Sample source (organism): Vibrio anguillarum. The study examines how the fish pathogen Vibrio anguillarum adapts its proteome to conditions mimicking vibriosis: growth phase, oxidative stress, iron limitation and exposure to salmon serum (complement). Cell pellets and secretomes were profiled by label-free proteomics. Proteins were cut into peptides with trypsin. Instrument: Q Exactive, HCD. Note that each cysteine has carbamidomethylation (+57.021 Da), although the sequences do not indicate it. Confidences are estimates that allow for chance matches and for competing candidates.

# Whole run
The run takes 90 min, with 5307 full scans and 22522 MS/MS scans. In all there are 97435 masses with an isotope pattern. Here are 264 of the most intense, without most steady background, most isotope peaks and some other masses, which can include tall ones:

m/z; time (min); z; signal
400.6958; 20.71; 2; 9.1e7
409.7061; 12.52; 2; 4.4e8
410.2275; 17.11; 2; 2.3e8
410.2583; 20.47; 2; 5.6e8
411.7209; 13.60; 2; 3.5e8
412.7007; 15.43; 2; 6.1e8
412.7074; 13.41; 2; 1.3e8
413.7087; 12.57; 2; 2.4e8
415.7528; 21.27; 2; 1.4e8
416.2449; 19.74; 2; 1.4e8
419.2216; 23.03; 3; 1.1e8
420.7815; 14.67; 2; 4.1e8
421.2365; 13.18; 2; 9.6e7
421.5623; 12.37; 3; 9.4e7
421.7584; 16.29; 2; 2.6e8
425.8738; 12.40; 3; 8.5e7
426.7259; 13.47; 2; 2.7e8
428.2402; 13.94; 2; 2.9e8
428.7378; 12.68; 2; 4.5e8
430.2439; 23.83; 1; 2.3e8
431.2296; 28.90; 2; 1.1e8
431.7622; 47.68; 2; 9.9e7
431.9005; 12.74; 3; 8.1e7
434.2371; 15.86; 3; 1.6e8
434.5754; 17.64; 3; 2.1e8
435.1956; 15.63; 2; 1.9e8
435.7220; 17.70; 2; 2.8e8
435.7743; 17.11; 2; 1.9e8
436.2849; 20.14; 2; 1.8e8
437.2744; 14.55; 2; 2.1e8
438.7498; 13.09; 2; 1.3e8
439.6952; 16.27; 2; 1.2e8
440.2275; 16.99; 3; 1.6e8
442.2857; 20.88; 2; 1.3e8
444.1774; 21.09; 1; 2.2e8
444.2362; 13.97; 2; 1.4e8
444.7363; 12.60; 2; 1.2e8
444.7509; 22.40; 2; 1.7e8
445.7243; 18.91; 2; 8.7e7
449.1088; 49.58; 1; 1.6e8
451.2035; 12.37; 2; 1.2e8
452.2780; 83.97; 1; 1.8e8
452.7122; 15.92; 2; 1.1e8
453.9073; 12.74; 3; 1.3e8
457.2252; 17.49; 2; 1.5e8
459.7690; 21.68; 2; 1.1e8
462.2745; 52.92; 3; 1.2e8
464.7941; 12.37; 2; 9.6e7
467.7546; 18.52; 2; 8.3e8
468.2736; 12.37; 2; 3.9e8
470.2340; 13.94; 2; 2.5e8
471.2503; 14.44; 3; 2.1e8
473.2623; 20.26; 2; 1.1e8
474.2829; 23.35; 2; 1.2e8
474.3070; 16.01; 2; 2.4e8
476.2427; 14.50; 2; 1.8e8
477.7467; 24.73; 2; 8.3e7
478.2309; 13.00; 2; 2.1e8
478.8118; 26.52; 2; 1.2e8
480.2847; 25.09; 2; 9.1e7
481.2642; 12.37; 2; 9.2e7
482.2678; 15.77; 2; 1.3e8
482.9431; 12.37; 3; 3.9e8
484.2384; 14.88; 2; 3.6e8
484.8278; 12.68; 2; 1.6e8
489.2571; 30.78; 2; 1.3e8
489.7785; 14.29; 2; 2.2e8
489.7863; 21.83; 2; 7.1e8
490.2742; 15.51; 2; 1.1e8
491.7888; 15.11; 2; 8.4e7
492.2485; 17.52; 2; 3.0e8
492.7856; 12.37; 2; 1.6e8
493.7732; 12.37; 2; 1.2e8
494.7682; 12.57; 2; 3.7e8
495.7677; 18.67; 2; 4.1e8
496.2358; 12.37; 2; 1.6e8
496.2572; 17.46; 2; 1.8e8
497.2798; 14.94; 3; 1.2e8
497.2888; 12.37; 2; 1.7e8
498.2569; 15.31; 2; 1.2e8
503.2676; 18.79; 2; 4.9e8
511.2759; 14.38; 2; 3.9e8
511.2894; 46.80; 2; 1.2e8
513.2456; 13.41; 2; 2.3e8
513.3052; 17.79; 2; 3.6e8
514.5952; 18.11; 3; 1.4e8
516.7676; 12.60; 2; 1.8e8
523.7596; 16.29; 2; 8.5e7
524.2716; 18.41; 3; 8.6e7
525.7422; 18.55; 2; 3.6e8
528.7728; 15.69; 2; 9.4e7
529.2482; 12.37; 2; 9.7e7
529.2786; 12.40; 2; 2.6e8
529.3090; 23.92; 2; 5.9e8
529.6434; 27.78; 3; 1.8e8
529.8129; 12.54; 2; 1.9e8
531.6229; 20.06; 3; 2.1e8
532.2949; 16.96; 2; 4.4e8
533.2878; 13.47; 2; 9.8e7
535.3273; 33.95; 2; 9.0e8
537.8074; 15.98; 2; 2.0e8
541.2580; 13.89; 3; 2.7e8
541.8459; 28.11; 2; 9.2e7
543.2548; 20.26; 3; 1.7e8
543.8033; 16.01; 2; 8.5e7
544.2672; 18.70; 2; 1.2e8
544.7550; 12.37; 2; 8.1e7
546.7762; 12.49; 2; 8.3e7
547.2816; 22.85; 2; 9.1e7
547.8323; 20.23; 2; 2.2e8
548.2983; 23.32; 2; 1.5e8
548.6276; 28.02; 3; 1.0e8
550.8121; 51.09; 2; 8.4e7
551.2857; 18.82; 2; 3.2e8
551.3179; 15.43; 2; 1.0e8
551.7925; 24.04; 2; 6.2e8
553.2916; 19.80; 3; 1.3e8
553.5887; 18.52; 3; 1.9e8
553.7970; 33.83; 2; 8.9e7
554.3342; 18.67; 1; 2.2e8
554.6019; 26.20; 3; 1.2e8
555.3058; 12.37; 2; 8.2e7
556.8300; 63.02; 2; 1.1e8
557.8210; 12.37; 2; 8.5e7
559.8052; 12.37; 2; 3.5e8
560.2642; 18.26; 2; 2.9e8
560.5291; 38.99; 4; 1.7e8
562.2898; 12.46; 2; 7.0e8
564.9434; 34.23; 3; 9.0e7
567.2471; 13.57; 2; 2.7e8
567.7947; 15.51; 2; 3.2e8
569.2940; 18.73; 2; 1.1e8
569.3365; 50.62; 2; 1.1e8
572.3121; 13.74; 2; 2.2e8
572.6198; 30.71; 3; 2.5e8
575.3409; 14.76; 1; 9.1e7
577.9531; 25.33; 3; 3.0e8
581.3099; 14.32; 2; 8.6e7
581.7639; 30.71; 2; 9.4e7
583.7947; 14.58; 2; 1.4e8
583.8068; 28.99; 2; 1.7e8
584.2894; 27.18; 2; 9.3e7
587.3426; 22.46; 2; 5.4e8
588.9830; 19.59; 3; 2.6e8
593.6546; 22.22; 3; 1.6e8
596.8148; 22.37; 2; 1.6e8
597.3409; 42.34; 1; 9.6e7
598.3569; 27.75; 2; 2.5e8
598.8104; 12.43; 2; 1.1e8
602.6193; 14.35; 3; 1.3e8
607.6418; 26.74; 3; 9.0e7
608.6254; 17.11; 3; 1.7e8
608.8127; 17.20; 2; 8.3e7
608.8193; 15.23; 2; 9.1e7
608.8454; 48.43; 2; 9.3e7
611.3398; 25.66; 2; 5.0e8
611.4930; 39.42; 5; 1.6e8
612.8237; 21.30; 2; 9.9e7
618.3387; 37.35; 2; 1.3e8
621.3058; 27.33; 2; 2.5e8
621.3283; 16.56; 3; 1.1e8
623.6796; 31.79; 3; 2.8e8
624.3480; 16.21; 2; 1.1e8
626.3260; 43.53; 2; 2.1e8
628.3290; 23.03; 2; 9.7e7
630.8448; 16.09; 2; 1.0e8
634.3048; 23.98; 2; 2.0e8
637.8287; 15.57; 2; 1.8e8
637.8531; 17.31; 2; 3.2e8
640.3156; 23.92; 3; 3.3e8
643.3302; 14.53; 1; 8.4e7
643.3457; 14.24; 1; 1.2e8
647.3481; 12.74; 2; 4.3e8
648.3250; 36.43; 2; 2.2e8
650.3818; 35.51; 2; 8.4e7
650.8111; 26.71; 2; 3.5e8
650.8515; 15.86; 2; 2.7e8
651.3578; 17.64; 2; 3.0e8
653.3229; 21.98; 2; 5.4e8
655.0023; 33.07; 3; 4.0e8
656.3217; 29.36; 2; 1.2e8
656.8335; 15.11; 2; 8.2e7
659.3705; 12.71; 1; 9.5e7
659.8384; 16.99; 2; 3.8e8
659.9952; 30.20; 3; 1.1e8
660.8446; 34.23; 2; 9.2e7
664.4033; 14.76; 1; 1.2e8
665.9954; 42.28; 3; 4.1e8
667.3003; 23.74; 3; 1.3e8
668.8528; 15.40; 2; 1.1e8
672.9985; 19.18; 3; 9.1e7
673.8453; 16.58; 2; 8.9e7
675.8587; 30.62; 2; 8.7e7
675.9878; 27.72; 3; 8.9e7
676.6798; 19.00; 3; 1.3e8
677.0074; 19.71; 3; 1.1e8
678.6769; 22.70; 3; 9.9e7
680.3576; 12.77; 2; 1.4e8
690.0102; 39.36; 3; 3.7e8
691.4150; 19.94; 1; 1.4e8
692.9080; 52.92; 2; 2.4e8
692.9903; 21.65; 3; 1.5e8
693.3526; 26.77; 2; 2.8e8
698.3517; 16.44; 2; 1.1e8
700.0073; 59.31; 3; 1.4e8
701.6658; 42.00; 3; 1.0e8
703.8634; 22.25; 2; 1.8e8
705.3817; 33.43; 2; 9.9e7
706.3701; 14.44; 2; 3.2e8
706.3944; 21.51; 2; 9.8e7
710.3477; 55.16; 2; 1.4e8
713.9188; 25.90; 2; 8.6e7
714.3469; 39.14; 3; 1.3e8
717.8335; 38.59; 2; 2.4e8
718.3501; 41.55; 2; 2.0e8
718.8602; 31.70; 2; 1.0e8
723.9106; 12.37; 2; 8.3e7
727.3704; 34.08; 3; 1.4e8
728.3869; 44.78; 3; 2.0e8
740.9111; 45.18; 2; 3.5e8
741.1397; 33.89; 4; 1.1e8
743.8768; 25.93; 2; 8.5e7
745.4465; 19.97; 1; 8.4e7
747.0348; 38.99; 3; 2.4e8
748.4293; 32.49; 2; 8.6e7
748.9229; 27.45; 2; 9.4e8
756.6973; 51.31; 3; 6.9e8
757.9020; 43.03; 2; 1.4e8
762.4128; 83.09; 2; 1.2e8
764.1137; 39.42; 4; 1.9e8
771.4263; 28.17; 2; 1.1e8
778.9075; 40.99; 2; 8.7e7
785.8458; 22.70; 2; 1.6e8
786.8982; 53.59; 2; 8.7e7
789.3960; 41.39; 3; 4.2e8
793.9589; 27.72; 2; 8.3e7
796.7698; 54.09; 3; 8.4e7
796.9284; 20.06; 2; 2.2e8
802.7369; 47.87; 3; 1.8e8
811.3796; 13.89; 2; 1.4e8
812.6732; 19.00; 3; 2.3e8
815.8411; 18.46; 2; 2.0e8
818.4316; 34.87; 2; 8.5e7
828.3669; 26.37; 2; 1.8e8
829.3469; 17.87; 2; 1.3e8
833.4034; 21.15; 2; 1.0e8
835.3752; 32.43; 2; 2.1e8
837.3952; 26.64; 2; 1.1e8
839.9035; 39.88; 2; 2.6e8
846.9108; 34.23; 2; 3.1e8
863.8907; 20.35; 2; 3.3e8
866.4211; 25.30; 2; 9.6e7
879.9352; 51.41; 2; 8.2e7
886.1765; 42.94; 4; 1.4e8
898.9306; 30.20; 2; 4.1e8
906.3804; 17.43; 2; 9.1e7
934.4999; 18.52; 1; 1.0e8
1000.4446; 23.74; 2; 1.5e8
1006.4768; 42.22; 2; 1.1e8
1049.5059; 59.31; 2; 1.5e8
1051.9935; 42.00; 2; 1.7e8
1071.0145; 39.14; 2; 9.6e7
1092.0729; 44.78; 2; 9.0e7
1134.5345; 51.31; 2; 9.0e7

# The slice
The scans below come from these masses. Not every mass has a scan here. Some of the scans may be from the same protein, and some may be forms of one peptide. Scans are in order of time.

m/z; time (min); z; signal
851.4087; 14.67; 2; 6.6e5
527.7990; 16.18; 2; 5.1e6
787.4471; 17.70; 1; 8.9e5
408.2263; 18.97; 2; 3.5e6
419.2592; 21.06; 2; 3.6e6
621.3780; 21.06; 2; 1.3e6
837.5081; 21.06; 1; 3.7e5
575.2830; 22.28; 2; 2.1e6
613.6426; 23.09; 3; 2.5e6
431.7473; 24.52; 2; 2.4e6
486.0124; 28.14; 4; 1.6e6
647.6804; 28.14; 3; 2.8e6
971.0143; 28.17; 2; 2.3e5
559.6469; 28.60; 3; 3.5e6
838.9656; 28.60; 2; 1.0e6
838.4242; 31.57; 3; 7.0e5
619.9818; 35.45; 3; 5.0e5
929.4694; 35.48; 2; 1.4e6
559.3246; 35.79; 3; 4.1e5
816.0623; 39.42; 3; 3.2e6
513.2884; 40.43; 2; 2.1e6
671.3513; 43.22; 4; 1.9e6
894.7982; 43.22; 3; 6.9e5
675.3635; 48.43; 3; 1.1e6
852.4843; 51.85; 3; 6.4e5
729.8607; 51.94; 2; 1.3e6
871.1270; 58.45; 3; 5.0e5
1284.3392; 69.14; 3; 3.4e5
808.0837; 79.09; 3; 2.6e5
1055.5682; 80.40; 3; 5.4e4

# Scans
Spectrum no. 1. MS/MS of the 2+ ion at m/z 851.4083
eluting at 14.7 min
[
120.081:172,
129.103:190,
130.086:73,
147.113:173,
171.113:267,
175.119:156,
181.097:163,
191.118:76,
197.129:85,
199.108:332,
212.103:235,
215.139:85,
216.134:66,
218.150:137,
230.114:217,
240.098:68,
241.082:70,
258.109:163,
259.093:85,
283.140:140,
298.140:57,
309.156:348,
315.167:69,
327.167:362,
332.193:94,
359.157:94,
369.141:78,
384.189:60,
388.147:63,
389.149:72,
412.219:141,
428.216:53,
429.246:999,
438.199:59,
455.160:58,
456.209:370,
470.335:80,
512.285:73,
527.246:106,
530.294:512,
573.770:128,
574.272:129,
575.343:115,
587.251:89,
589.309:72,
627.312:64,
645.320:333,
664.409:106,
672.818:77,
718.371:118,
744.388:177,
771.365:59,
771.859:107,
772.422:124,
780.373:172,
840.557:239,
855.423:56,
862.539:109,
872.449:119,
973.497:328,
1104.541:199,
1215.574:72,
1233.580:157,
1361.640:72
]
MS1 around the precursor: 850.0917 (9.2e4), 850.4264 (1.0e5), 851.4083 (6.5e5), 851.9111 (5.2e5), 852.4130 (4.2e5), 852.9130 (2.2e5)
Peak assignments: y1 (147.113) | y2 (218.150) | y3 (332.193) | y4 (429.246) | y5 (530.294) | y6 (645.320) | y7 (744.388) | y8 (872.449) | y9 (973.497) | y10 (1104.541) | y11 (1233.580) | y12 (1361.640) | y14²⁺ (780.373) | y1-H2O (129.103) | y1-NH3 (130.086) | y3-NH3 (315.167) | y4-NH3 (412.219) | y5-H2O (512.285) | y6-H2O (627.312) | y8-NH3 (855.423) | y8-NH3²⁺ (428.216) | y11-H2O (1215.574) | y14-H2O²⁺ (771.365) | y14-NH3²⁺ (771.859) | int PT-CO (171.113) | int PT-H2O (181.097) | int PT (199.108) | int PN (212.103) | int TQ (230.114) | int QE-H2O (240.098) | int QE (258.109) | int PNA (283.140) | int PTQ-H2O (309.156) | int PTQ (327.167) | int TQE (359.157) | int TPNA (384.189) | int QEM (389.149) | int PTQE (456.209) | int PTQEM (587.251)
Top candidate: AAPTQEMTQVDTPNAK
Reliability: 99%
Could also be: none

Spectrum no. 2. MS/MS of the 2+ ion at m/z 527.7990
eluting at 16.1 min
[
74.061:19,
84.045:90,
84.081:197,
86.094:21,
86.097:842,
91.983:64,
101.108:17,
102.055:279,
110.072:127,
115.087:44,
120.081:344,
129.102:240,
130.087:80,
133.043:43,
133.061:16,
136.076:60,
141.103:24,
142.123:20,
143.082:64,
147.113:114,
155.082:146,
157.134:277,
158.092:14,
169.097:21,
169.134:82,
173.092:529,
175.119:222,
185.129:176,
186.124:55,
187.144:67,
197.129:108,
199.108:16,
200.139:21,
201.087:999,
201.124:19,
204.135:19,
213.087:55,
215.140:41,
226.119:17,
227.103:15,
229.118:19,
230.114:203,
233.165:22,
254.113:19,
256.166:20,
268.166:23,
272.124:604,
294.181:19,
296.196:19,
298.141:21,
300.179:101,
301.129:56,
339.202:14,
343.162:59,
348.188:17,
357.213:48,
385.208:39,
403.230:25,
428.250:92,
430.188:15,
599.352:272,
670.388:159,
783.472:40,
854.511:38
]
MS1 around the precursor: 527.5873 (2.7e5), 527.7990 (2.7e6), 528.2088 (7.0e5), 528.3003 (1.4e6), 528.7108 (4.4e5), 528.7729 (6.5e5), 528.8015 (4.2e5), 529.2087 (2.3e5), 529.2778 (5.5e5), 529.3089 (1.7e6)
Peak assignments: y1 (175.119) | y3 (403.230) | y5 (599.352) | y5²⁺ (300.179) | y6 (670.388) | y7 (783.472) | y8 (854.511) | b2 (201.087) | b3 (272.124) | b4 (385.208) | y1-NH3 (158.092) | b3-H2O (254.113) | a2 (173.092) | a4 (357.213) | int AP-CO (141.103) | int AI-CO (157.134) | int AP (169.097) | int PV-CO (169.134) | int AI (185.129) | int PV (197.129) | int VE-CO (201.124) | int VE (229.118) | int AIA (256.166) | int APV (268.166) | int PVV (296.196) | immonium E-H2O (84.045) | immonium L/I (86.097) | immonium E (102.055)
Top candidate: AEAIAPVVER
Reliability: 99%
Could also be: none

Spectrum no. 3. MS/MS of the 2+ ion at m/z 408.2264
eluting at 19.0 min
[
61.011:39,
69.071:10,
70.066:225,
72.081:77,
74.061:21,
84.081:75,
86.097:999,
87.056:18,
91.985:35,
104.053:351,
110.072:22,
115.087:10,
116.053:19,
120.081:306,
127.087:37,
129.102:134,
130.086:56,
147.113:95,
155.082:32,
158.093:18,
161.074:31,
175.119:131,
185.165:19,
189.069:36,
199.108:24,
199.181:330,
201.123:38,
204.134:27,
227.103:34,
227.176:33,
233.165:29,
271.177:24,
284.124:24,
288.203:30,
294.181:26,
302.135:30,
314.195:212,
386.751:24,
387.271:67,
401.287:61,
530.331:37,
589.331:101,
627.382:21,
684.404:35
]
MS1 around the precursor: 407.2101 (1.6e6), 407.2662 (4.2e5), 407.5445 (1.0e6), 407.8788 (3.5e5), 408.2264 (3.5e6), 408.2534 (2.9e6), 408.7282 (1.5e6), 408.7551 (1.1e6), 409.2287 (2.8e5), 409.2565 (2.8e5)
Peak assignments: y1 (175.119) | y2 (288.203) | y3 (401.287) | y4 (530.331) | y5 (627.382) | y5²⁺ (314.195) | y6 (684.404) | b2 (189.069) | y1-NH3 (158.093) | y2-NH3 (271.177) | a2 (161.074) | int GP-CO (127.087) | int GP (155.082) | int PE-CO (199.108) | int LL-CO (199.181) | int PE (227.103) | int LL (227.176) | int GPE (284.124) | immonium P (70.066) | immonium L/I (86.097) | immonium M (104.053)
Top candidate: MGPELLR
Reliability: 99%
Could also be: none

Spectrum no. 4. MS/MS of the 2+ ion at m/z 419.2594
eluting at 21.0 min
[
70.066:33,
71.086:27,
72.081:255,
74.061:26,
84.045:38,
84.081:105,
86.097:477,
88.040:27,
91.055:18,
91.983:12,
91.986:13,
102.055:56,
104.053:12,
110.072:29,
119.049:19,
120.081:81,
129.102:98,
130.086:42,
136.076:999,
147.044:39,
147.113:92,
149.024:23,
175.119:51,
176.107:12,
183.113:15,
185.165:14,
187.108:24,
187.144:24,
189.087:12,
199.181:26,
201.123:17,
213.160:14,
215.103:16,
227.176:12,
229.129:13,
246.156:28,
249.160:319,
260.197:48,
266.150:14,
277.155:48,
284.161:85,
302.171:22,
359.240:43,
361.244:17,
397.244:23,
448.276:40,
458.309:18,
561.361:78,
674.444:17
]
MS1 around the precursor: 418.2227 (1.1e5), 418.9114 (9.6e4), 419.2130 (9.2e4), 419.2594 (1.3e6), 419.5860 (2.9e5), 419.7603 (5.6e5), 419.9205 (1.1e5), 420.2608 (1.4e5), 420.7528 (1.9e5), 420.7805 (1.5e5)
Peak assignments: y1 (147.113) | y2 (260.197) | y3 (361.244) | y4 (448.276) | y5 (561.361) | y6 (674.444) | b2 (277.155) | y1-H2O (129.102) | y1-NH3 (130.086) | a2 (249.160) | int LS-H2O (183.113) | int ST (189.087) | int LL-CO (199.181) | int LS (201.123) | int LL (227.176) | int LST-H2O (284.161) | int LST (302.171) | immonium T (74.061) | immonium K-NH3 (84.081) | immonium L/I (86.097) | immonium Y (136.076)
Top candidate: YLLSTLK
Reliability: 99%
Could also be: none

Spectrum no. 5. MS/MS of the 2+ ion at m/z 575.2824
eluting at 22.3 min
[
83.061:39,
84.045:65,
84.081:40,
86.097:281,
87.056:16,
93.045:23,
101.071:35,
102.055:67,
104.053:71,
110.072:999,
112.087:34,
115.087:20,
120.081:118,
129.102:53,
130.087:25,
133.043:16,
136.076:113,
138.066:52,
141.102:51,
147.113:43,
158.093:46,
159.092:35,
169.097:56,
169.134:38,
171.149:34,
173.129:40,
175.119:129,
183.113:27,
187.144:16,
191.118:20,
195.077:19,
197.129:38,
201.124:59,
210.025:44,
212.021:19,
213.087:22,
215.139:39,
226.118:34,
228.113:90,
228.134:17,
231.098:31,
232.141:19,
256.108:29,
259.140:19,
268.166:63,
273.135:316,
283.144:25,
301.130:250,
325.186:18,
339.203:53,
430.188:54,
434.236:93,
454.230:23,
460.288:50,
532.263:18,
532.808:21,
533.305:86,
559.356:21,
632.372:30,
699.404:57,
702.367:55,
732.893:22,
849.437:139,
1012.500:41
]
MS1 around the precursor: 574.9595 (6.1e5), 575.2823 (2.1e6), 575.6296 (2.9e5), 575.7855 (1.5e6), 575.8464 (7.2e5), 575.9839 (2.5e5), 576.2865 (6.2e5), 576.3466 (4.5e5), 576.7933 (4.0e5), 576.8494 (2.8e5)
Peak assignments: y1 (175.119) | y2 (232.141) | y4 (532.263) | y6 (702.367) | y7 (849.437) | y8 (1012.500) | b2 (301.130) | y1-NH3 (158.093) | b3-H2O (430.188) | a2 (273.135) | int IN (228.134) | immonium L/I (86.097) | immonium N (87.056) | immonium H (110.072) | immonium R-NH3 (112.087) | immonium F (120.081) | immonium Y (136.076) | immonium W (159.092)
Top candidate: HYFGINWGR
Reliability: 99%
Could also be: none

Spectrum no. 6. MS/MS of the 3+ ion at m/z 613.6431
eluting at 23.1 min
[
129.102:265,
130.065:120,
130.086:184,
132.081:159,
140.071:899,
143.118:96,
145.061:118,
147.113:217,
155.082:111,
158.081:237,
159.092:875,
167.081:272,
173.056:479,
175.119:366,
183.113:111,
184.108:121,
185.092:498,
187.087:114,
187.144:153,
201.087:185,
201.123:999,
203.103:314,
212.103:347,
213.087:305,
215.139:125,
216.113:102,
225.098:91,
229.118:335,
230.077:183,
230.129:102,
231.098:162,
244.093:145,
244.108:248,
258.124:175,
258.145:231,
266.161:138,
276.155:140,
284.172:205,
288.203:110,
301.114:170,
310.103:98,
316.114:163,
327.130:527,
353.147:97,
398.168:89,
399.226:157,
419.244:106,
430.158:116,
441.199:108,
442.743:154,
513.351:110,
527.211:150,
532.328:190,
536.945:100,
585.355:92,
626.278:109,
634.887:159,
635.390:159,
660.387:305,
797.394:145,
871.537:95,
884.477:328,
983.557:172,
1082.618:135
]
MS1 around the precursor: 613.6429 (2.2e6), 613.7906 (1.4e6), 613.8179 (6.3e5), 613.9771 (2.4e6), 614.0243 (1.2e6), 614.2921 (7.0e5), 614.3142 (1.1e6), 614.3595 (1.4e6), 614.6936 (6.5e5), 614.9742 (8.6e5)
Peak assignments: y1 (175.119) | y2 (288.203) | y3 (419.244) | y4 (532.328) | y5 (660.387) | y6²⁺ (399.226) | y7 (884.477) | y7²⁺ (442.743) | y9 (1082.618) | y14³⁺ (536.945) | b2 (231.098) | b2-H2O (213.087) | a2 (203.103)
Top candidate: ETPNDAEVVSHQLMLR
Reliability: 99%
Could also be: none

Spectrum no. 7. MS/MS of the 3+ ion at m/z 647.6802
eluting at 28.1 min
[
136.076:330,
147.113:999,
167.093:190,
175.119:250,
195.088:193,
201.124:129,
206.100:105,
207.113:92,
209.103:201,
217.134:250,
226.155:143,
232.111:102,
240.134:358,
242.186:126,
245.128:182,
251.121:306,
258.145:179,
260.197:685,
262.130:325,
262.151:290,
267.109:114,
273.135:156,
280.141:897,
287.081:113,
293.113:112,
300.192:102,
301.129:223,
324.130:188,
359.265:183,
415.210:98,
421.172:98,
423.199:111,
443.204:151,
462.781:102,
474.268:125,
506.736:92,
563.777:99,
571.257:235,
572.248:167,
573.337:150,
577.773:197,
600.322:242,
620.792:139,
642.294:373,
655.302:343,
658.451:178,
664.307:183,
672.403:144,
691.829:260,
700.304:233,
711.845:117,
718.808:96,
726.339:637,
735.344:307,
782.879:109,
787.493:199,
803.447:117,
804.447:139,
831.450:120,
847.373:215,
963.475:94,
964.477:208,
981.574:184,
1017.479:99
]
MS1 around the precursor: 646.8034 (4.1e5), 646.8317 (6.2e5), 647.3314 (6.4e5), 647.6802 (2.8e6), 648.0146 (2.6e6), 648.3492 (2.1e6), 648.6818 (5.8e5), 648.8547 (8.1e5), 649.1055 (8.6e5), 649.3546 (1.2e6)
Peak assignments: y1 (147.113) | y2 (260.197) | y3 (359.265) | y6 (658.451) | y7 (787.493) | y8²⁺ (462.781) | y9 (981.574) | y14²⁺ (831.450) | y15³⁺ (600.322) | b3 (280.141) | b4 (443.204) | b5 (572.248) | b6 (700.304) | b7 (847.373) | b9 (1017.479) | b10²⁺ (577.773) | b11²⁺ (642.294) | b12²⁺ (691.829) | b13²⁺ (735.344) | y2-H2O (242.186) | b3-H2O (262.130) | b13-H2O²⁺ (726.339) | b14-H2O²⁺ (782.879) | a4 (415.210) | int GH-CO (167.093) | int GH (195.088) | int SI (201.124) | int AH (209.103) | int HE (267.109) | int HY-CO (273.135) | int YE (293.113) | int VSI (300.192) | int HY (301.129) | int GHE (324.130) | int YEQ (421.172) | int GHEV (423.199) | immonium Y (136.076)
Top candidate: AAHYEQFIGHEVSIVLK
Reliability: 99%
Could also be: none

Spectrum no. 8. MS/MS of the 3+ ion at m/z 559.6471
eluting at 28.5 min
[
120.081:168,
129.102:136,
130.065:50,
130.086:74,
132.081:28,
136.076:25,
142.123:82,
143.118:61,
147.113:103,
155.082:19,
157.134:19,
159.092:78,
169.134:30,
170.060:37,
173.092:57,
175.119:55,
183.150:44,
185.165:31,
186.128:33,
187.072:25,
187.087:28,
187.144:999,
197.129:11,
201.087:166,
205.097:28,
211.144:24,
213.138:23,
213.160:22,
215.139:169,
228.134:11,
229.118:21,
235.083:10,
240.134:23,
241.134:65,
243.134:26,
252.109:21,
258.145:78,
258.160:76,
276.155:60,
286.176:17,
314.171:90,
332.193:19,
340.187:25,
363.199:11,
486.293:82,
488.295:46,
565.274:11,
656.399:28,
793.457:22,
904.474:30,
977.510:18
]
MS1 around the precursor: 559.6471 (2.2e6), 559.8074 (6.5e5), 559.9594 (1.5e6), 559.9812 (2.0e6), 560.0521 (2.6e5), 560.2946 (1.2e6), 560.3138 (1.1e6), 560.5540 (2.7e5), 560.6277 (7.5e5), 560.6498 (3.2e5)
Peak assignments: y1 (147.113) | y2 (276.155) | y4 (486.293) | y6 (656.399) | y7 (793.457) | b2 (215.139) | b3 (286.176) | y1-H2O (129.102) | y1-NH3 (130.086) | y2-H2O (258.145) | b2-H2O (197.129) | a2 (187.144) | int AE-CO (173.092) | int LP-CO (183.150) | int LV-CO (185.165) | int AE (201.087) | int LP (211.144) | int LV (213.160) | int VE (229.118) | int EL (243.134) | int IAE (314.171) | int PIE (340.187)
Top candidate: TIAELVEQHGLPIEK
Reliability: 99%
Could also be: none

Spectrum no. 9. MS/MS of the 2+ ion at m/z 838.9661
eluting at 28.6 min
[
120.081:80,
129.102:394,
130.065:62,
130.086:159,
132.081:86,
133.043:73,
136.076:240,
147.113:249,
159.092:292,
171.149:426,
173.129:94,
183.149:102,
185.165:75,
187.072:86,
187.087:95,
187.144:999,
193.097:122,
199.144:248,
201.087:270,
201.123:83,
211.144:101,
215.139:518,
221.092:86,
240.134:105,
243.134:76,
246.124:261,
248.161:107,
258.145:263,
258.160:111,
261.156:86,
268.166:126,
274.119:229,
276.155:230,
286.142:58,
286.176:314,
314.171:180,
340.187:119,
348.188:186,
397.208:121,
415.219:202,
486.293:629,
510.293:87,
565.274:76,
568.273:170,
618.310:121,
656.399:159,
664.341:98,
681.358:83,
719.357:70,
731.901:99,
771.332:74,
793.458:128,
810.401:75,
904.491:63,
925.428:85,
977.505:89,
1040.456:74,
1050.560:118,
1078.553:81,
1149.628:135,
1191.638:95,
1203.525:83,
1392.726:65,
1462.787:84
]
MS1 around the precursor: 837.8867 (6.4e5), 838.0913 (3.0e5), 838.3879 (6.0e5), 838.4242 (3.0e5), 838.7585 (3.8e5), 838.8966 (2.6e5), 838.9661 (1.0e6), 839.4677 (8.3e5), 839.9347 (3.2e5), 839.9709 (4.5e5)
The same neutral mass as scan 8, in a different charge state and at about the same time. Shared peaks include that scan's b2, b3, y1, y2, y4, y6 and y7.
Peak assignments: y1 (147.113) | y2 (276.155) | y4 (486.293) | y6 (656.399) | y7 (793.458) | y9 (1050.560) | y10 (1149.628) | y13 (1462.787) | y13²⁺ (731.901) | b2 (215.139) | b3 (286.176) | b4 (415.219) | b10 (1078.553) | b11 (1191.638) | y1-H2O (129.102) | y1-NH3 (130.086) | y2-H2O (258.145) | y8-NH3 (904.491) | b3-H2O (268.166) | b4-H2O (397.208) | b5-H2O (510.293) | a2 (187.144) | int LP-CO (183.149) | int AE (201.087) | int LP (211.144) | int EL (243.134) | int IAE (314.171) | int PIE (340.187)
Top candidate: TIAELVEQHGLPIEK
Reliability: 99%
Could also be: none

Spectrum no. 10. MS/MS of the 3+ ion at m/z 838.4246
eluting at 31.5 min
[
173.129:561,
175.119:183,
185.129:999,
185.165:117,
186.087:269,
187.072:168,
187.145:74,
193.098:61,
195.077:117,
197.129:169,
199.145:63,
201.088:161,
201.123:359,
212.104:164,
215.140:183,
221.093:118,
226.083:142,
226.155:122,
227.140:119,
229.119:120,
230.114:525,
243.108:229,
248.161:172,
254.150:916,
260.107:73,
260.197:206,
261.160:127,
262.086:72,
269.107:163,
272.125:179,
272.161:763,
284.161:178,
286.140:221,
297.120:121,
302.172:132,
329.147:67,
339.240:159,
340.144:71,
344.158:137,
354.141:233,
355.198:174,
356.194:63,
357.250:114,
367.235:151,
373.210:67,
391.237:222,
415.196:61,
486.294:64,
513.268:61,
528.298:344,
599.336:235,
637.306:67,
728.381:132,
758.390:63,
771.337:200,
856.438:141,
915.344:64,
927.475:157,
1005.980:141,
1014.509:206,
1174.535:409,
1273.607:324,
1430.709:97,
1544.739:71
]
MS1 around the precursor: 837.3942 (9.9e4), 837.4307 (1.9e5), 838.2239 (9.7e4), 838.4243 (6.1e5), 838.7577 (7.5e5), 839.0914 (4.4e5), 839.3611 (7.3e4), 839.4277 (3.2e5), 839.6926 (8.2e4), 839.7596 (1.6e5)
Peak assignments: y2 (260.197) | y3 (391.237) | y4 (528.298) | y5 (599.336) | y8 (927.475) | y9 (1014.509) | y10 (1174.535) | y11 (1273.607) | y11²⁺ (637.306) | y14 (1544.739) | b2 (185.129) | b3 (272.161) | b5 (486.294) | y19-NH3²⁺ (1005.980) | b3-H2O (254.150) | b4-H2O (367.235) | int SL-CO (173.129) | int NA (186.087) | int LT-CO (187.145) | int LT-H2O (197.129) | int VV (199.145) | int EA (201.088) | int SL (201.123) | int TQ-H2O (212.104) | int LT (215.140) | int LD (229.119) | int TQ (230.114) | int QN (243.108) | int VC (260.107) | int HM (269.107) | int DGV (272.125) | int SLT-H2O (284.161) | int GLD (286.140) | int SLT (302.172) | int AQE (329.147) | int AHM (340.144) | int TQN (344.158) | int NAGL (356.194) | int ASLT (373.210) | int TQNA (415.196)
Top candidate: LASLTQNAGLDGVVCSAQEAHMLK
Reliability: 99%
Could also be: none

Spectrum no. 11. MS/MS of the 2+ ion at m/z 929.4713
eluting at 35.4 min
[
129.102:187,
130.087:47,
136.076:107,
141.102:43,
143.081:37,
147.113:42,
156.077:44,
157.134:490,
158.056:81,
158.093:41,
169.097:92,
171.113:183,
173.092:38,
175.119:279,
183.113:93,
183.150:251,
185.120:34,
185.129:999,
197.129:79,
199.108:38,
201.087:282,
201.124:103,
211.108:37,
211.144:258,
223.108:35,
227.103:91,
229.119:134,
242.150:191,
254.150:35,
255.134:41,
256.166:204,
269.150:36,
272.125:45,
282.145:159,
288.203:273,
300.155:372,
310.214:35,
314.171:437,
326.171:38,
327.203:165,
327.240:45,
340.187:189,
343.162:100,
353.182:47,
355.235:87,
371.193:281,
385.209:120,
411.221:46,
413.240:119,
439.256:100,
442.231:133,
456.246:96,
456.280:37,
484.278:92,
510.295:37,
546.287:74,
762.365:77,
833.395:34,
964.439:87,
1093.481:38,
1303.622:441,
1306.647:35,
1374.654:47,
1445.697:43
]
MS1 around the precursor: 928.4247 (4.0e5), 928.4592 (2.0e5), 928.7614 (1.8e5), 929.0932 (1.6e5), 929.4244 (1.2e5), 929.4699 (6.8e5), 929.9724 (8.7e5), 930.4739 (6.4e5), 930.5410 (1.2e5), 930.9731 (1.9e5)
Peak assignments: y1 (175.119) | y2 (288.203) | y4 (546.287) | y6 (762.365) | y7 (833.395) | y8 (964.439) | y9 (1093.481) | y11 (1303.622) | y12 (1374.654) | y13 (1445.697) | b2 (185.129) | b3 (314.171) | b4 (413.240) | b5 (484.278) | y1-NH3 (158.093) | a2 (157.134) | a5 (456.280) | int AP-CO (141.102) | int AA (143.081) | int AP (169.097) | int VA (171.113) | int AE-CO (173.092) | int PL-CO (183.150) | int AE (201.087) | int EV-CO (201.124) | int EV-H2O (211.108) | int PL (211.144) | int EV (229.119) | int VAA (242.150) | int AEV-H2O (282.145) | int AEV (300.155) | int PLE (340.187) | int AEVA (371.193) | int APLE (411.221)
Top candidate: LAEVAAPLEMASEEEIR
Reliability: 99%
Could also be: none

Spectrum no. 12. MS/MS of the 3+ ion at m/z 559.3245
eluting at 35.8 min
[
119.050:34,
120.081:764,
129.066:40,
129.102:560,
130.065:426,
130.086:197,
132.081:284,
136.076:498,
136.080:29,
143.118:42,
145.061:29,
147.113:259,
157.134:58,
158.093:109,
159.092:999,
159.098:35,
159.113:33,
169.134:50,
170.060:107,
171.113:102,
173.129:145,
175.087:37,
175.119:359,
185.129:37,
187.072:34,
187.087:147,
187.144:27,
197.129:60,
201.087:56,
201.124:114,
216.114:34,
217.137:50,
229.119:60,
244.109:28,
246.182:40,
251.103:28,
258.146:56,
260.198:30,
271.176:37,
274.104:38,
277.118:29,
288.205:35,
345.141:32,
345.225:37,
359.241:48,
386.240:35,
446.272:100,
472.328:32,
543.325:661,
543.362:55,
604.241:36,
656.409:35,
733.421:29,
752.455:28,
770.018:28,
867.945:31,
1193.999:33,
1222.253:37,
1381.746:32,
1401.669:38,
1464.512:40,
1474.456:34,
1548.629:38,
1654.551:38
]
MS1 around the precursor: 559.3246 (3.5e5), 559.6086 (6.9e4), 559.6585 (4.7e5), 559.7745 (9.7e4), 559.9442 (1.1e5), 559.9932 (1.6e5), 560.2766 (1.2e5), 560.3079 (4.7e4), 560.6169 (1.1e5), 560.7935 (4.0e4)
Peak assignments: y1 (175.119) | y2 (288.205) | y3 (345.225) | y4 (446.272) | y5 (543.325) | y6 (656.409) | b7 (733.421) | y1-NH3 (158.093) | y2-NH3 (271.176) | int SGL (258.146) | immonium Y (136.076) | immonium W (159.092) | y1-NH3 isotope (159.098)
Top candidate: KLASGLYTWLPTGLR
Reliability: 99%
Could also be: none

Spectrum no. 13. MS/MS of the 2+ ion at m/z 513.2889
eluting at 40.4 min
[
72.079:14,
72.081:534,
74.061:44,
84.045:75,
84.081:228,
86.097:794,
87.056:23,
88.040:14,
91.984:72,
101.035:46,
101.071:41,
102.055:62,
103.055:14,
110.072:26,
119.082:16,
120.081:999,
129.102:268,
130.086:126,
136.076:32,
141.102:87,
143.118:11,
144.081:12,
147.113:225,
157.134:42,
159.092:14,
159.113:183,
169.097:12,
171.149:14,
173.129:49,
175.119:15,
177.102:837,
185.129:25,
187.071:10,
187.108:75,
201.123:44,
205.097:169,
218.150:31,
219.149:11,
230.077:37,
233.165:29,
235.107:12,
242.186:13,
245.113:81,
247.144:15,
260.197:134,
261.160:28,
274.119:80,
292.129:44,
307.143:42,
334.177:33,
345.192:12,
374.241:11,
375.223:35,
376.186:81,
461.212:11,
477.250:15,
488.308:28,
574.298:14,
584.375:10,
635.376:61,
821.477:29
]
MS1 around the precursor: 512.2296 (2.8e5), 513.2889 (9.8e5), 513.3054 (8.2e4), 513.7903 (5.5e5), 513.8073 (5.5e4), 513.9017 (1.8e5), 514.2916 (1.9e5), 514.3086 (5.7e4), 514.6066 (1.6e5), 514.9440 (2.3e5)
Peak assignments: y1 (147.113) | y2 (260.197) | y3 (375.223) | y4 (488.308) | y5 (635.376) | y7 (821.477) | b2 (205.097) | b3 (292.129) | y1-H2O (129.102) | y1-NH3 (130.086) | y2-H2O (242.186) | b3-H2O (274.119) | a2 (177.102) | int SV-CO (159.113) | int SV-H2O (169.097) | int SV (187.108) | int VF-CO (219.149) | int FL-CO (233.165) | int FS (235.107) | int VF (247.144) | int FL (261.160) | int FSV (334.177) | int FLD (376.186) | immonium V (72.081) | immonium K-NH3 (84.081) | immonium L/I (86.097) | immonium D (88.040) | immonium F (120.081)
Top candidate: GFSVFLDLK
Reliability: 99%
Could also be: none

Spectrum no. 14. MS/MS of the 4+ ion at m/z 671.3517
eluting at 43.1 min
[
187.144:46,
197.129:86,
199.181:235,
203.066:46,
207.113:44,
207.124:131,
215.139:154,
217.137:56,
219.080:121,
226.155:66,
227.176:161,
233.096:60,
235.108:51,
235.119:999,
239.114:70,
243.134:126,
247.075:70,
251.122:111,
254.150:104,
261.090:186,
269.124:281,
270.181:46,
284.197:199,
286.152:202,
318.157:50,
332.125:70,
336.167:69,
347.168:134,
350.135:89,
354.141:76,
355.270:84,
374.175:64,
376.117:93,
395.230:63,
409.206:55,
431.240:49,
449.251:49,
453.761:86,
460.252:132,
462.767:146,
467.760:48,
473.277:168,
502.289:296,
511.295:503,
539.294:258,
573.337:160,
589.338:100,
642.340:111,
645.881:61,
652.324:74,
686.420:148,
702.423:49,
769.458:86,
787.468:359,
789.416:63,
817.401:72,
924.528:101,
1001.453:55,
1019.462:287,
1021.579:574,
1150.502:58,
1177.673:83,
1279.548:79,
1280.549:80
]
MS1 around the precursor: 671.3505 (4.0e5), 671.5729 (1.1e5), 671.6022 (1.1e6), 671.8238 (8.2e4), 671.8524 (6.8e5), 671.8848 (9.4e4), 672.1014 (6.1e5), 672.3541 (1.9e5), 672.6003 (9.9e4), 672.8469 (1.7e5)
Peak assignments: y3 (347.168) | y4 (460.252) | y5 (573.337) | y6 (686.420) | y7 (787.468) | y8 (924.528) | y8²⁺ (462.767) | y9 (1021.579) | y9²⁺ (511.295) | y11 (1177.673) | y11²⁺ (589.338) | y12²⁺ (645.881) | y13²⁺ (702.423) | b2 (286.152) | b5 (539.294) | b7 (817.401) | b7²⁺ (409.206) | b9 (1019.462) | b10 (1150.502) | b11 (1279.548) | y7-H2O (769.458) | y8-H2O²⁺ (453.761) | y9-H2O²⁺ (502.289) | b2-NH3 (269.124) | b6-H2O (652.324) | b9-H2O (1001.453) | int TI-CO (187.144) | int VP (197.129) | int LI-CO (199.181) | int SD (203.066) | int FS-CO (207.113) | int PH-CO (207.124) | int TI (215.139) | int DM-CO (219.080) | int LI (227.176) | int ME-CO (233.096) | int FS (235.108) | int PH (235.119) | int HT (239.114) | int EL (243.134) | int DM (247.075) | int PGV (254.150) | int ME (261.090) | int IGV (270.181) | int LIG (284.197) | int PHT-H2O (318.157) | int FSD-H2O (332.125) | int PHT (336.167) | int FSD (350.135) | int MEL (374.175) | int DME (376.117) | int PHTI (449.251) | b11 isotope (1280.549)
Top candidate: ERPGVMFSDMELIGVPHTIIIGDR
Reliability: 99%
Could also be: none

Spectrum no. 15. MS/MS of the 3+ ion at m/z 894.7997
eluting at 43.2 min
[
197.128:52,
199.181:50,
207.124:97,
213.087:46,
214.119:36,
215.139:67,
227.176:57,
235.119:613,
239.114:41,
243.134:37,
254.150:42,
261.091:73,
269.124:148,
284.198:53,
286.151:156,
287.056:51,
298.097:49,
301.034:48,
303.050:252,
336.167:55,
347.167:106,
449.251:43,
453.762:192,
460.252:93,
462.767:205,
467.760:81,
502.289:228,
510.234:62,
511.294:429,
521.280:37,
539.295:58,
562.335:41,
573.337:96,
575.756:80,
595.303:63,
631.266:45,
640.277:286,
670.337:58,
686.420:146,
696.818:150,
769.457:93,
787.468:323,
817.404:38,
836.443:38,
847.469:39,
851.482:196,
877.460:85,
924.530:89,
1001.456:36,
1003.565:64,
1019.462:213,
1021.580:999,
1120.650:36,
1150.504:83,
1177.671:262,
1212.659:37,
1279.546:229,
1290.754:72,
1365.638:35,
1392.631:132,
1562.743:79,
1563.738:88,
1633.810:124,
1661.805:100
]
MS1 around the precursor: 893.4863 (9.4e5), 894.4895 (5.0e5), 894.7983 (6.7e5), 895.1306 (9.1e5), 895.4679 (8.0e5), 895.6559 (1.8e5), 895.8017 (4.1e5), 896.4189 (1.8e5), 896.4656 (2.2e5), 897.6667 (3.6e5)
Same neutral mass as scan 14, at another charge and at about the same time. Shared peaks include that scan's y5, y6, y7, y8, y8²⁺, y9, y9²⁺ and y11.
Peak assignments: y3 (347.167) | y4 (460.252) | y5 (573.337) | y6 (686.420) | y7 (787.468) | y8 (924.530) | y8²⁺ (462.767) | y9 (1021.580) | y9²⁺ (511.294) | y10 (1120.650) | y11 (1177.671) | y12 (1290.754) | b2 (286.151) | b5 (539.295) | b6 (670.337) | b7 (817.404) | b9 (1019.462) | b9²⁺ (510.234) | b10 (1150.504) | b10²⁺ (575.756) | b11 (1279.546) | b11²⁺ (640.277) | b12 (1392.631) | b12²⁺ (696.818) | b14 (1562.743) | b15 (1661.805) | y7-H2O (769.457) | y8-H2O²⁺ (453.762) | y9-H2O (1003.565) | y9-H2O²⁺ (502.289) | b2-NH3 (269.124) | b5-H2O (521.280) | b9-H2O (1001.456) | b11-H2O²⁺ (631.266) | a15 (1633.810) | int VP (197.128) | int LI-CO (199.181) | int PH-CO (207.124) | int TI (215.139) | int LI (227.176) | int PH (235.119) | int HT (239.114) | int EL (243.134) | int PGV (254.150) | int ME (261.091) | int LIG (284.198) | int PHT (336.167) | int PHTI (449.251) | int PHTII (562.335) | b14 isotope (1563.738)
Top candidate: ERPGVMFSDMELIGVPHTIIIGDR
Reliability: 99%
Could also be: none

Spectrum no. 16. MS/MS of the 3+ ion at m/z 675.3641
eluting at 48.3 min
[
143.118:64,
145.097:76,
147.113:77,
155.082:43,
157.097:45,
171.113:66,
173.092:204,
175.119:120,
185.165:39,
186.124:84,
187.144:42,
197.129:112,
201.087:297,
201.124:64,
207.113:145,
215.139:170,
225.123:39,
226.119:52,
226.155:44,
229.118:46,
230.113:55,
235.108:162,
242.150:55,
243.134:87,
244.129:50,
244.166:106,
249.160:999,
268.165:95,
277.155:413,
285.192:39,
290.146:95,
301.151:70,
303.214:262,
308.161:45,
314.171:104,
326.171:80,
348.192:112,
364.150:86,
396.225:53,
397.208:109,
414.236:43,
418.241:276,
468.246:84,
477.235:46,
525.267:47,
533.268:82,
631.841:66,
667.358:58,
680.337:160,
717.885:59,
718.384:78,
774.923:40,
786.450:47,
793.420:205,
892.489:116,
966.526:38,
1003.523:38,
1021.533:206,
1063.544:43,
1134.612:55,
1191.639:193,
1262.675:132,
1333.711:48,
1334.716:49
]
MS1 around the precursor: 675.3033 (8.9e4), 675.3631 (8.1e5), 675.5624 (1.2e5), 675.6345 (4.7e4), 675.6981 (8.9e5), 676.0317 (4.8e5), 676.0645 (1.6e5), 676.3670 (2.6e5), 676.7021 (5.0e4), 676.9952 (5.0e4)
Peak assignments: y1 (147.113) | y2 (303.214) | y3 (418.241) | y4 (533.268) | y5 (680.337) | y6 (793.420) | y7 (892.489) | y8 (1021.533) | y9 (1134.612) | y10 (1191.639) | y11 (1262.675) | y11²⁺ (631.841) | y12 (1333.711) | y12²⁺ (667.358) | y13²⁺ (717.885) | b2 (277.155) | b3 (348.192) | b4 (477.235) | y8-H2O (1003.523) | a2 (249.160) | int GI-CO (143.118) | int TA-CO (145.097) | int TA-H2O (155.082) | int GI (171.113) | int TA (173.092) | int LT-CO (187.144) | int LT-H2O (197.129) | int AE (201.087) | int EV-CO (201.124) | int YA-CO (207.113) | int LT (215.139) | int EL-H2O (225.123) | int TAA-H2O (226.119) | int EV (229.118) | int YA (235.108) | int AGI (242.150) | int EL (243.134) | int TAA (244.129) | int TAAG (301.151) | int AEL (314.171) | int YAE (364.150) | y13²⁺ isotope (718.384) | y12 isotope (1334.716)
Top candidate: LYAELTAAGIEVLFDDRK
Reliability: 99%
Could also be: none

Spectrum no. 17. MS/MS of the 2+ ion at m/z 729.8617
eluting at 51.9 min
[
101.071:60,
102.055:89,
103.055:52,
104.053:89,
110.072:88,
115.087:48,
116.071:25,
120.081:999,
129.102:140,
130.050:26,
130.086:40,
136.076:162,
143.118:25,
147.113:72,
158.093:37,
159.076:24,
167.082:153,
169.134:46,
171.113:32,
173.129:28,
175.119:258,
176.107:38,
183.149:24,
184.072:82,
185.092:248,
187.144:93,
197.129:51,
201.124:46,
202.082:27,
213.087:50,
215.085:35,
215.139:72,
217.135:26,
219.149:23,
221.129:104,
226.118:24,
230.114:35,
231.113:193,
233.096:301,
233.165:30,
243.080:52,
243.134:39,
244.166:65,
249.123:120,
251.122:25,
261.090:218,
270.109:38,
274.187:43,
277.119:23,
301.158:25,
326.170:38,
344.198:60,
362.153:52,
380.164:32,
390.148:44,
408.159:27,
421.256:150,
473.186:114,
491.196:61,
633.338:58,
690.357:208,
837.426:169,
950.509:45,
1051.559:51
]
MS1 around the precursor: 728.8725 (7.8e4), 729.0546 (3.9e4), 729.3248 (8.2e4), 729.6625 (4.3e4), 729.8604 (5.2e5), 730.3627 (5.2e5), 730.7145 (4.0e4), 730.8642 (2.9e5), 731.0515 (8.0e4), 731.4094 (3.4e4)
Peak assignments: y1 (175.119) | y2 (274.187) | y3 (421.256) | y5 (633.338) | y6 (690.357) | y7 (837.426) | y8 (950.509) | y9 (1051.559) | b2 (261.090) | b3 (408.159) | y1-NH3 (158.093) | b2-H2O (243.080) | b3-H2O (390.148) | b4-H2O (491.196) | a1 (102.055) | a2 (233.096) | a3 (380.164) | int PD-CO (185.092) | int TL-CO (187.144) | int TL-H2O (197.129) | int PD (213.087) | int TL (215.139) | int FT-CO (221.129) | int FT-H2O (231.113) | int FT (249.123) | int GPD (270.109) | immonium M (104.053) | immonium F (120.081)
Top candidate: EMFTLFGPDFVR
Reliability: 99%
Could also be: none

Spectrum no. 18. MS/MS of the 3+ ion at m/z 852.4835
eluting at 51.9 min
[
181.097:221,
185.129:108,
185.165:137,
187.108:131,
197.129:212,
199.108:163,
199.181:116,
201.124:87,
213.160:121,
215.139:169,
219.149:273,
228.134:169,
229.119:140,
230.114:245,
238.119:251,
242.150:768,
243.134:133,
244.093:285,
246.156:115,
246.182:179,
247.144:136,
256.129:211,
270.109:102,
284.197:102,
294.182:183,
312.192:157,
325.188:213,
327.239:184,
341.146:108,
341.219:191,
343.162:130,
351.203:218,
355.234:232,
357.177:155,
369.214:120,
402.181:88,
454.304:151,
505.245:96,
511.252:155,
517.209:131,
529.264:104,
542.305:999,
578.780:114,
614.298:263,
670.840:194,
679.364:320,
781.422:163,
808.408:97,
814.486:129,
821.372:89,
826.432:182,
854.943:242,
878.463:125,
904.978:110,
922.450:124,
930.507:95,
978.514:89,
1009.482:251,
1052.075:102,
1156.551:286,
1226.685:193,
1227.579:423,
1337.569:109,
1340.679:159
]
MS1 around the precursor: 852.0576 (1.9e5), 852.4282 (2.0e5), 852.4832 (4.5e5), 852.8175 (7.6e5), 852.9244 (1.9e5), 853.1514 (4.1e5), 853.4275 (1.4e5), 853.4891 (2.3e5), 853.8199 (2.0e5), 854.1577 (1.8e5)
Peak assignments: y2 (246.182) | y7 (814.486) | y11 (1226.685) | y14²⁺ (781.422) | y17²⁺ (930.507) | b3 (242.150) | b4 (355.234) | b5 (454.304) | a4 (327.239)
Top candidate: AGLLVELANLPTHPESVPINMLVK
Reliability: 90%
Could also be: none

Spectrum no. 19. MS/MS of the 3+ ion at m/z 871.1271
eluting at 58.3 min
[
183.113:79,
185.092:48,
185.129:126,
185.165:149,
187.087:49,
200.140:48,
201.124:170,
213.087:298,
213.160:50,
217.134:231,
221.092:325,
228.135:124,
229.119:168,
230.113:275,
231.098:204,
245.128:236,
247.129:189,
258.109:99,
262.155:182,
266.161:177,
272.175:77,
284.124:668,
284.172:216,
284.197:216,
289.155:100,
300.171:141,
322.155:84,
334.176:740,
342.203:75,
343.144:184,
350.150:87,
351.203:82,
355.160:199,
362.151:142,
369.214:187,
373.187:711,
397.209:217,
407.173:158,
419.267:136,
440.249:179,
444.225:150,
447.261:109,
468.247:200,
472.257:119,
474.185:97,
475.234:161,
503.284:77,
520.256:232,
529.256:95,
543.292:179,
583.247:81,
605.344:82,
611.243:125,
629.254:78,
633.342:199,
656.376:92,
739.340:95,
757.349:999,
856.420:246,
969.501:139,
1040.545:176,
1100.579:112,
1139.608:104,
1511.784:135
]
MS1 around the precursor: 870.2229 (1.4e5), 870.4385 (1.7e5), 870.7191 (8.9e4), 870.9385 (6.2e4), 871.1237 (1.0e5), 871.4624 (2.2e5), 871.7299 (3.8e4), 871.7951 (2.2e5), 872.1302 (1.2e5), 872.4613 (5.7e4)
Peak assignments: y2 (284.172) | y4 (529.256) | y6 (757.349) | y7 (856.420) | y8 (969.501) | y9 (1040.545) | y10 (1139.608) | y13 (1511.784) | b2 (221.092) | b3 (334.176) | b4 (447.261) | b5 (633.342) | b10 (1100.579) | y2-H2O (266.161) | a4 (419.267) | a5 (605.344) | int PDA (284.124) | int GII (284.197) | int PMN (343.144) | int PFQ (373.187) | int PDAI (397.209) | int APFQ (444.225) | int PDAIA (468.247) | int PFQV (472.257) | int PMNM (474.185) | int PFQVA (543.292) | int PMNMH (611.243) | int PFQVAI (656.376)
Top candidate: YGIIWPDAIAPFQVAIVPMNMHK
Reliability: 99%
Could also be: none

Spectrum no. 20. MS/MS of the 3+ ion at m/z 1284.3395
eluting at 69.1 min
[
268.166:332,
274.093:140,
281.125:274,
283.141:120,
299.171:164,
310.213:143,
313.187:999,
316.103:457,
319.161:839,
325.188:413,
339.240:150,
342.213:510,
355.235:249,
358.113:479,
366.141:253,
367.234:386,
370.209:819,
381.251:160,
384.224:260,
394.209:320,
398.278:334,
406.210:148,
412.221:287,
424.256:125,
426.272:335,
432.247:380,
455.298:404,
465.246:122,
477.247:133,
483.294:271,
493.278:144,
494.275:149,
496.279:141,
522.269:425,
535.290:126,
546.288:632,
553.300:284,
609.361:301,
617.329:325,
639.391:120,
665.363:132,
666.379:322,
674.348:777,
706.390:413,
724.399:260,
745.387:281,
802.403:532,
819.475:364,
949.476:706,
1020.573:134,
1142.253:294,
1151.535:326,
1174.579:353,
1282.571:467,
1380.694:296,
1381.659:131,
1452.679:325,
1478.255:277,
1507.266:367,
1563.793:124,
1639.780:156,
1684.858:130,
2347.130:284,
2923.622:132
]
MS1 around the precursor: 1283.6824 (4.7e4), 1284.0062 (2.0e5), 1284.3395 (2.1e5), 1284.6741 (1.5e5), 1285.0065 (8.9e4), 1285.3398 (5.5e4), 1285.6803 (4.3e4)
Peak assignments: y3 (319.161) | y4 (432.247) | y5 (546.288) | y6 (617.329) | y7 (674.348) | y8 (745.387) | y9 (802.403) | y10 (949.476) | y12 (1151.535) | y13 (1282.571) | y14 (1381.659) | y15 (1452.679) | y23 (2347.130) | y29²⁺ (1478.255) | b4 (355.235) | b5 (426.272) | b6 (483.294) | b9 (724.399) | b9-H2O (706.390) | b10-H2O (819.475) | a5 (398.278) | a6 (455.298) | int LGP (268.166) | int GAGP (283.141) | int ANI (299.171) | int LGPV (367.234) | int PGSLG (412.221) | int IVDH (465.246) | int PVGLE (496.279) | int PVGLEL (609.361)
Top candidate: ALIGAGPGSLGPVGLELPFIVDHSVAVMSDFGAGANIDGK via the M+2 peak
Reliability: 90%
Could also be: none

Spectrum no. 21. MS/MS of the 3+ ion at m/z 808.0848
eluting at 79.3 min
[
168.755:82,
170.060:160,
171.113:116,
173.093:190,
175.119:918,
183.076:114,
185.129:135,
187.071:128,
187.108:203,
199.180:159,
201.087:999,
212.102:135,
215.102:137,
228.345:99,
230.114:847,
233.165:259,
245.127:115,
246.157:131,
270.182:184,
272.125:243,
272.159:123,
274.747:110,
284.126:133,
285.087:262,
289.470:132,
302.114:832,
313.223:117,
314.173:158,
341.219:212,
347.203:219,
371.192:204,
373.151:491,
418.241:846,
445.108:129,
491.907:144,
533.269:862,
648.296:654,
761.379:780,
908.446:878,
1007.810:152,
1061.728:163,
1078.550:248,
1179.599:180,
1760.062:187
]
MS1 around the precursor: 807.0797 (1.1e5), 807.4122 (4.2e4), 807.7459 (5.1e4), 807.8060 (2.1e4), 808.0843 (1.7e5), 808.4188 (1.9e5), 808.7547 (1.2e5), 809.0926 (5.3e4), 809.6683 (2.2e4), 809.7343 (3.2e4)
Peak assignments: no ion series assigned
Top candidate: no confident match

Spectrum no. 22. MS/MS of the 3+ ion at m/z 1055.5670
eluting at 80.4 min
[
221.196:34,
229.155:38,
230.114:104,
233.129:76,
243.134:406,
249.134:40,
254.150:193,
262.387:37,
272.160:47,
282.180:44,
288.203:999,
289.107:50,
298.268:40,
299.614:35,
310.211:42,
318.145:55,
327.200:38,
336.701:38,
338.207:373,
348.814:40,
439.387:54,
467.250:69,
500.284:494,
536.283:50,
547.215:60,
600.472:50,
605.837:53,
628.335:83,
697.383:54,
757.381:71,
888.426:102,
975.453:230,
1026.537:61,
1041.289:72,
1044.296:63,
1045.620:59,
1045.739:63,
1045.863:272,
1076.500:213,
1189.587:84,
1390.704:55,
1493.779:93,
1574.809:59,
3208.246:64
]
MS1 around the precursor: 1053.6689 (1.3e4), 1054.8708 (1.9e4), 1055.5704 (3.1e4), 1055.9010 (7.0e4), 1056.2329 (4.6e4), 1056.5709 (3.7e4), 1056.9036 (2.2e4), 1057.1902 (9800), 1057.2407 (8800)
Peak assignments: y2 (288.203) | y4 (500.284) | y5 (628.335) | y6 (757.381) | y7 (888.426) | y8 (975.453) | y9 (1076.500) | y10 (1189.587) | b3 (338.207) | b4 (467.250) | a3 (310.211) | int LE (243.134) | int AVT-H2O (254.150) | int AVT (272.160) | int PYG (318.145) | int PYGND (547.215)
Top candidate: [Gln->pyro-Glu]-QILEPYGNDRPLLIAVTVLTSMEQPDLR
Reliability: 90%
Could also be: none

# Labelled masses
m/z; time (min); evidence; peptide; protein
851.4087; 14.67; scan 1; AAPTQEMTQVDTPNAK; proS
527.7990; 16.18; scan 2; AEAIAPVVER; proS
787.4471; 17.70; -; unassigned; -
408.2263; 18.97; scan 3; MGPELLR; proS
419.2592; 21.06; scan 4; YLLSTLK; proS
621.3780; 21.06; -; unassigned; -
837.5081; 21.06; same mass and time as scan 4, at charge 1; YLLSTLK; proS
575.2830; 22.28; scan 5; HYFGINWGR; proS
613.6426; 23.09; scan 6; ETPNDAEVVSHQLMLR; proS
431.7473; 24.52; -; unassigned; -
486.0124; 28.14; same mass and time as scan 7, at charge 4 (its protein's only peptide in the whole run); AAHYEQFIGHEVSIVLK; rimP (rests on one peptide)
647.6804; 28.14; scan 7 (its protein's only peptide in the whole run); AAHYEQFIGHEVSIVLK; rimP (rests on one peptide)
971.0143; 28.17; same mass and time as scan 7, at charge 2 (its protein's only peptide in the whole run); AAHYEQFIGHEVSIVLK; rimP (rests on one peptide)
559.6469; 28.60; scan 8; TIAELVEQHGLPIEK; proS
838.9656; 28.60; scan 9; TIAELVEQHGLPIEK; proS
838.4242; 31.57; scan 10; LASLTQNAGLDGVVCSAQEAHMLK; pyrF
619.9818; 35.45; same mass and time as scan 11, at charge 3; LAEVAAPLEMASEEEIR; proS
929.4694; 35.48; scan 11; LAEVAAPLEMASEEEIR; proS
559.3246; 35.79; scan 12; KLASGLYTWLPTGLR; proS
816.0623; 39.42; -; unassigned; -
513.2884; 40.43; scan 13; GFSVFLDLK; pyrF
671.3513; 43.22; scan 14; ERPGVMFSDMELIGVPHTIIIGDR; proS
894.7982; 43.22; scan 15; ERPGVMFSDMELIGVPHTIIIGDR; proS
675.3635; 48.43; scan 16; LYAELTAAGIEVLFDDRK; proS
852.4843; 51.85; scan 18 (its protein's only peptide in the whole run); AGLLVELANLPTHPESVPINMLVK; bioB (rests on one peptide)
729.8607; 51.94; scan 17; EMFTLFGPDFVR; pyrF
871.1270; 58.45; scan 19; YGIIWPDAIAPFQVAIVPMNMHK; proS
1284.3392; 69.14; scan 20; ALIGAGPGSLGPVGLELPFIVDHSVAVMSDFGAGANIDGK via the M+2 peak; proS
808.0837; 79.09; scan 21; unassigned; -
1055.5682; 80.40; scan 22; [Gln->pyro-Glu]-QILEPYGNDRPLLIAVTVLTSMEQPDLR; pyrF

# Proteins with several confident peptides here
- Scans 1, 2, 3, 4, 5, 6, 8, 9, 11, 12, 14, 15, 16, 19 and 20: 13 peptides of Proline--tRNA ligase (proS, A0A191W2A3). These scans cover residues 6-28, 34-48, 89-95, 236-276, 312-377, 463-485 and 496-537 of its 571 residues.
- Scans 10, 13, 17 and 22: 4 peptides of Orotidine 5'-phosphate decarboxylase (pyrF, A0AAW4ASR2). These scans cover residues 37-48, 54-62, 101-128 and 143-166 of its 231 residues.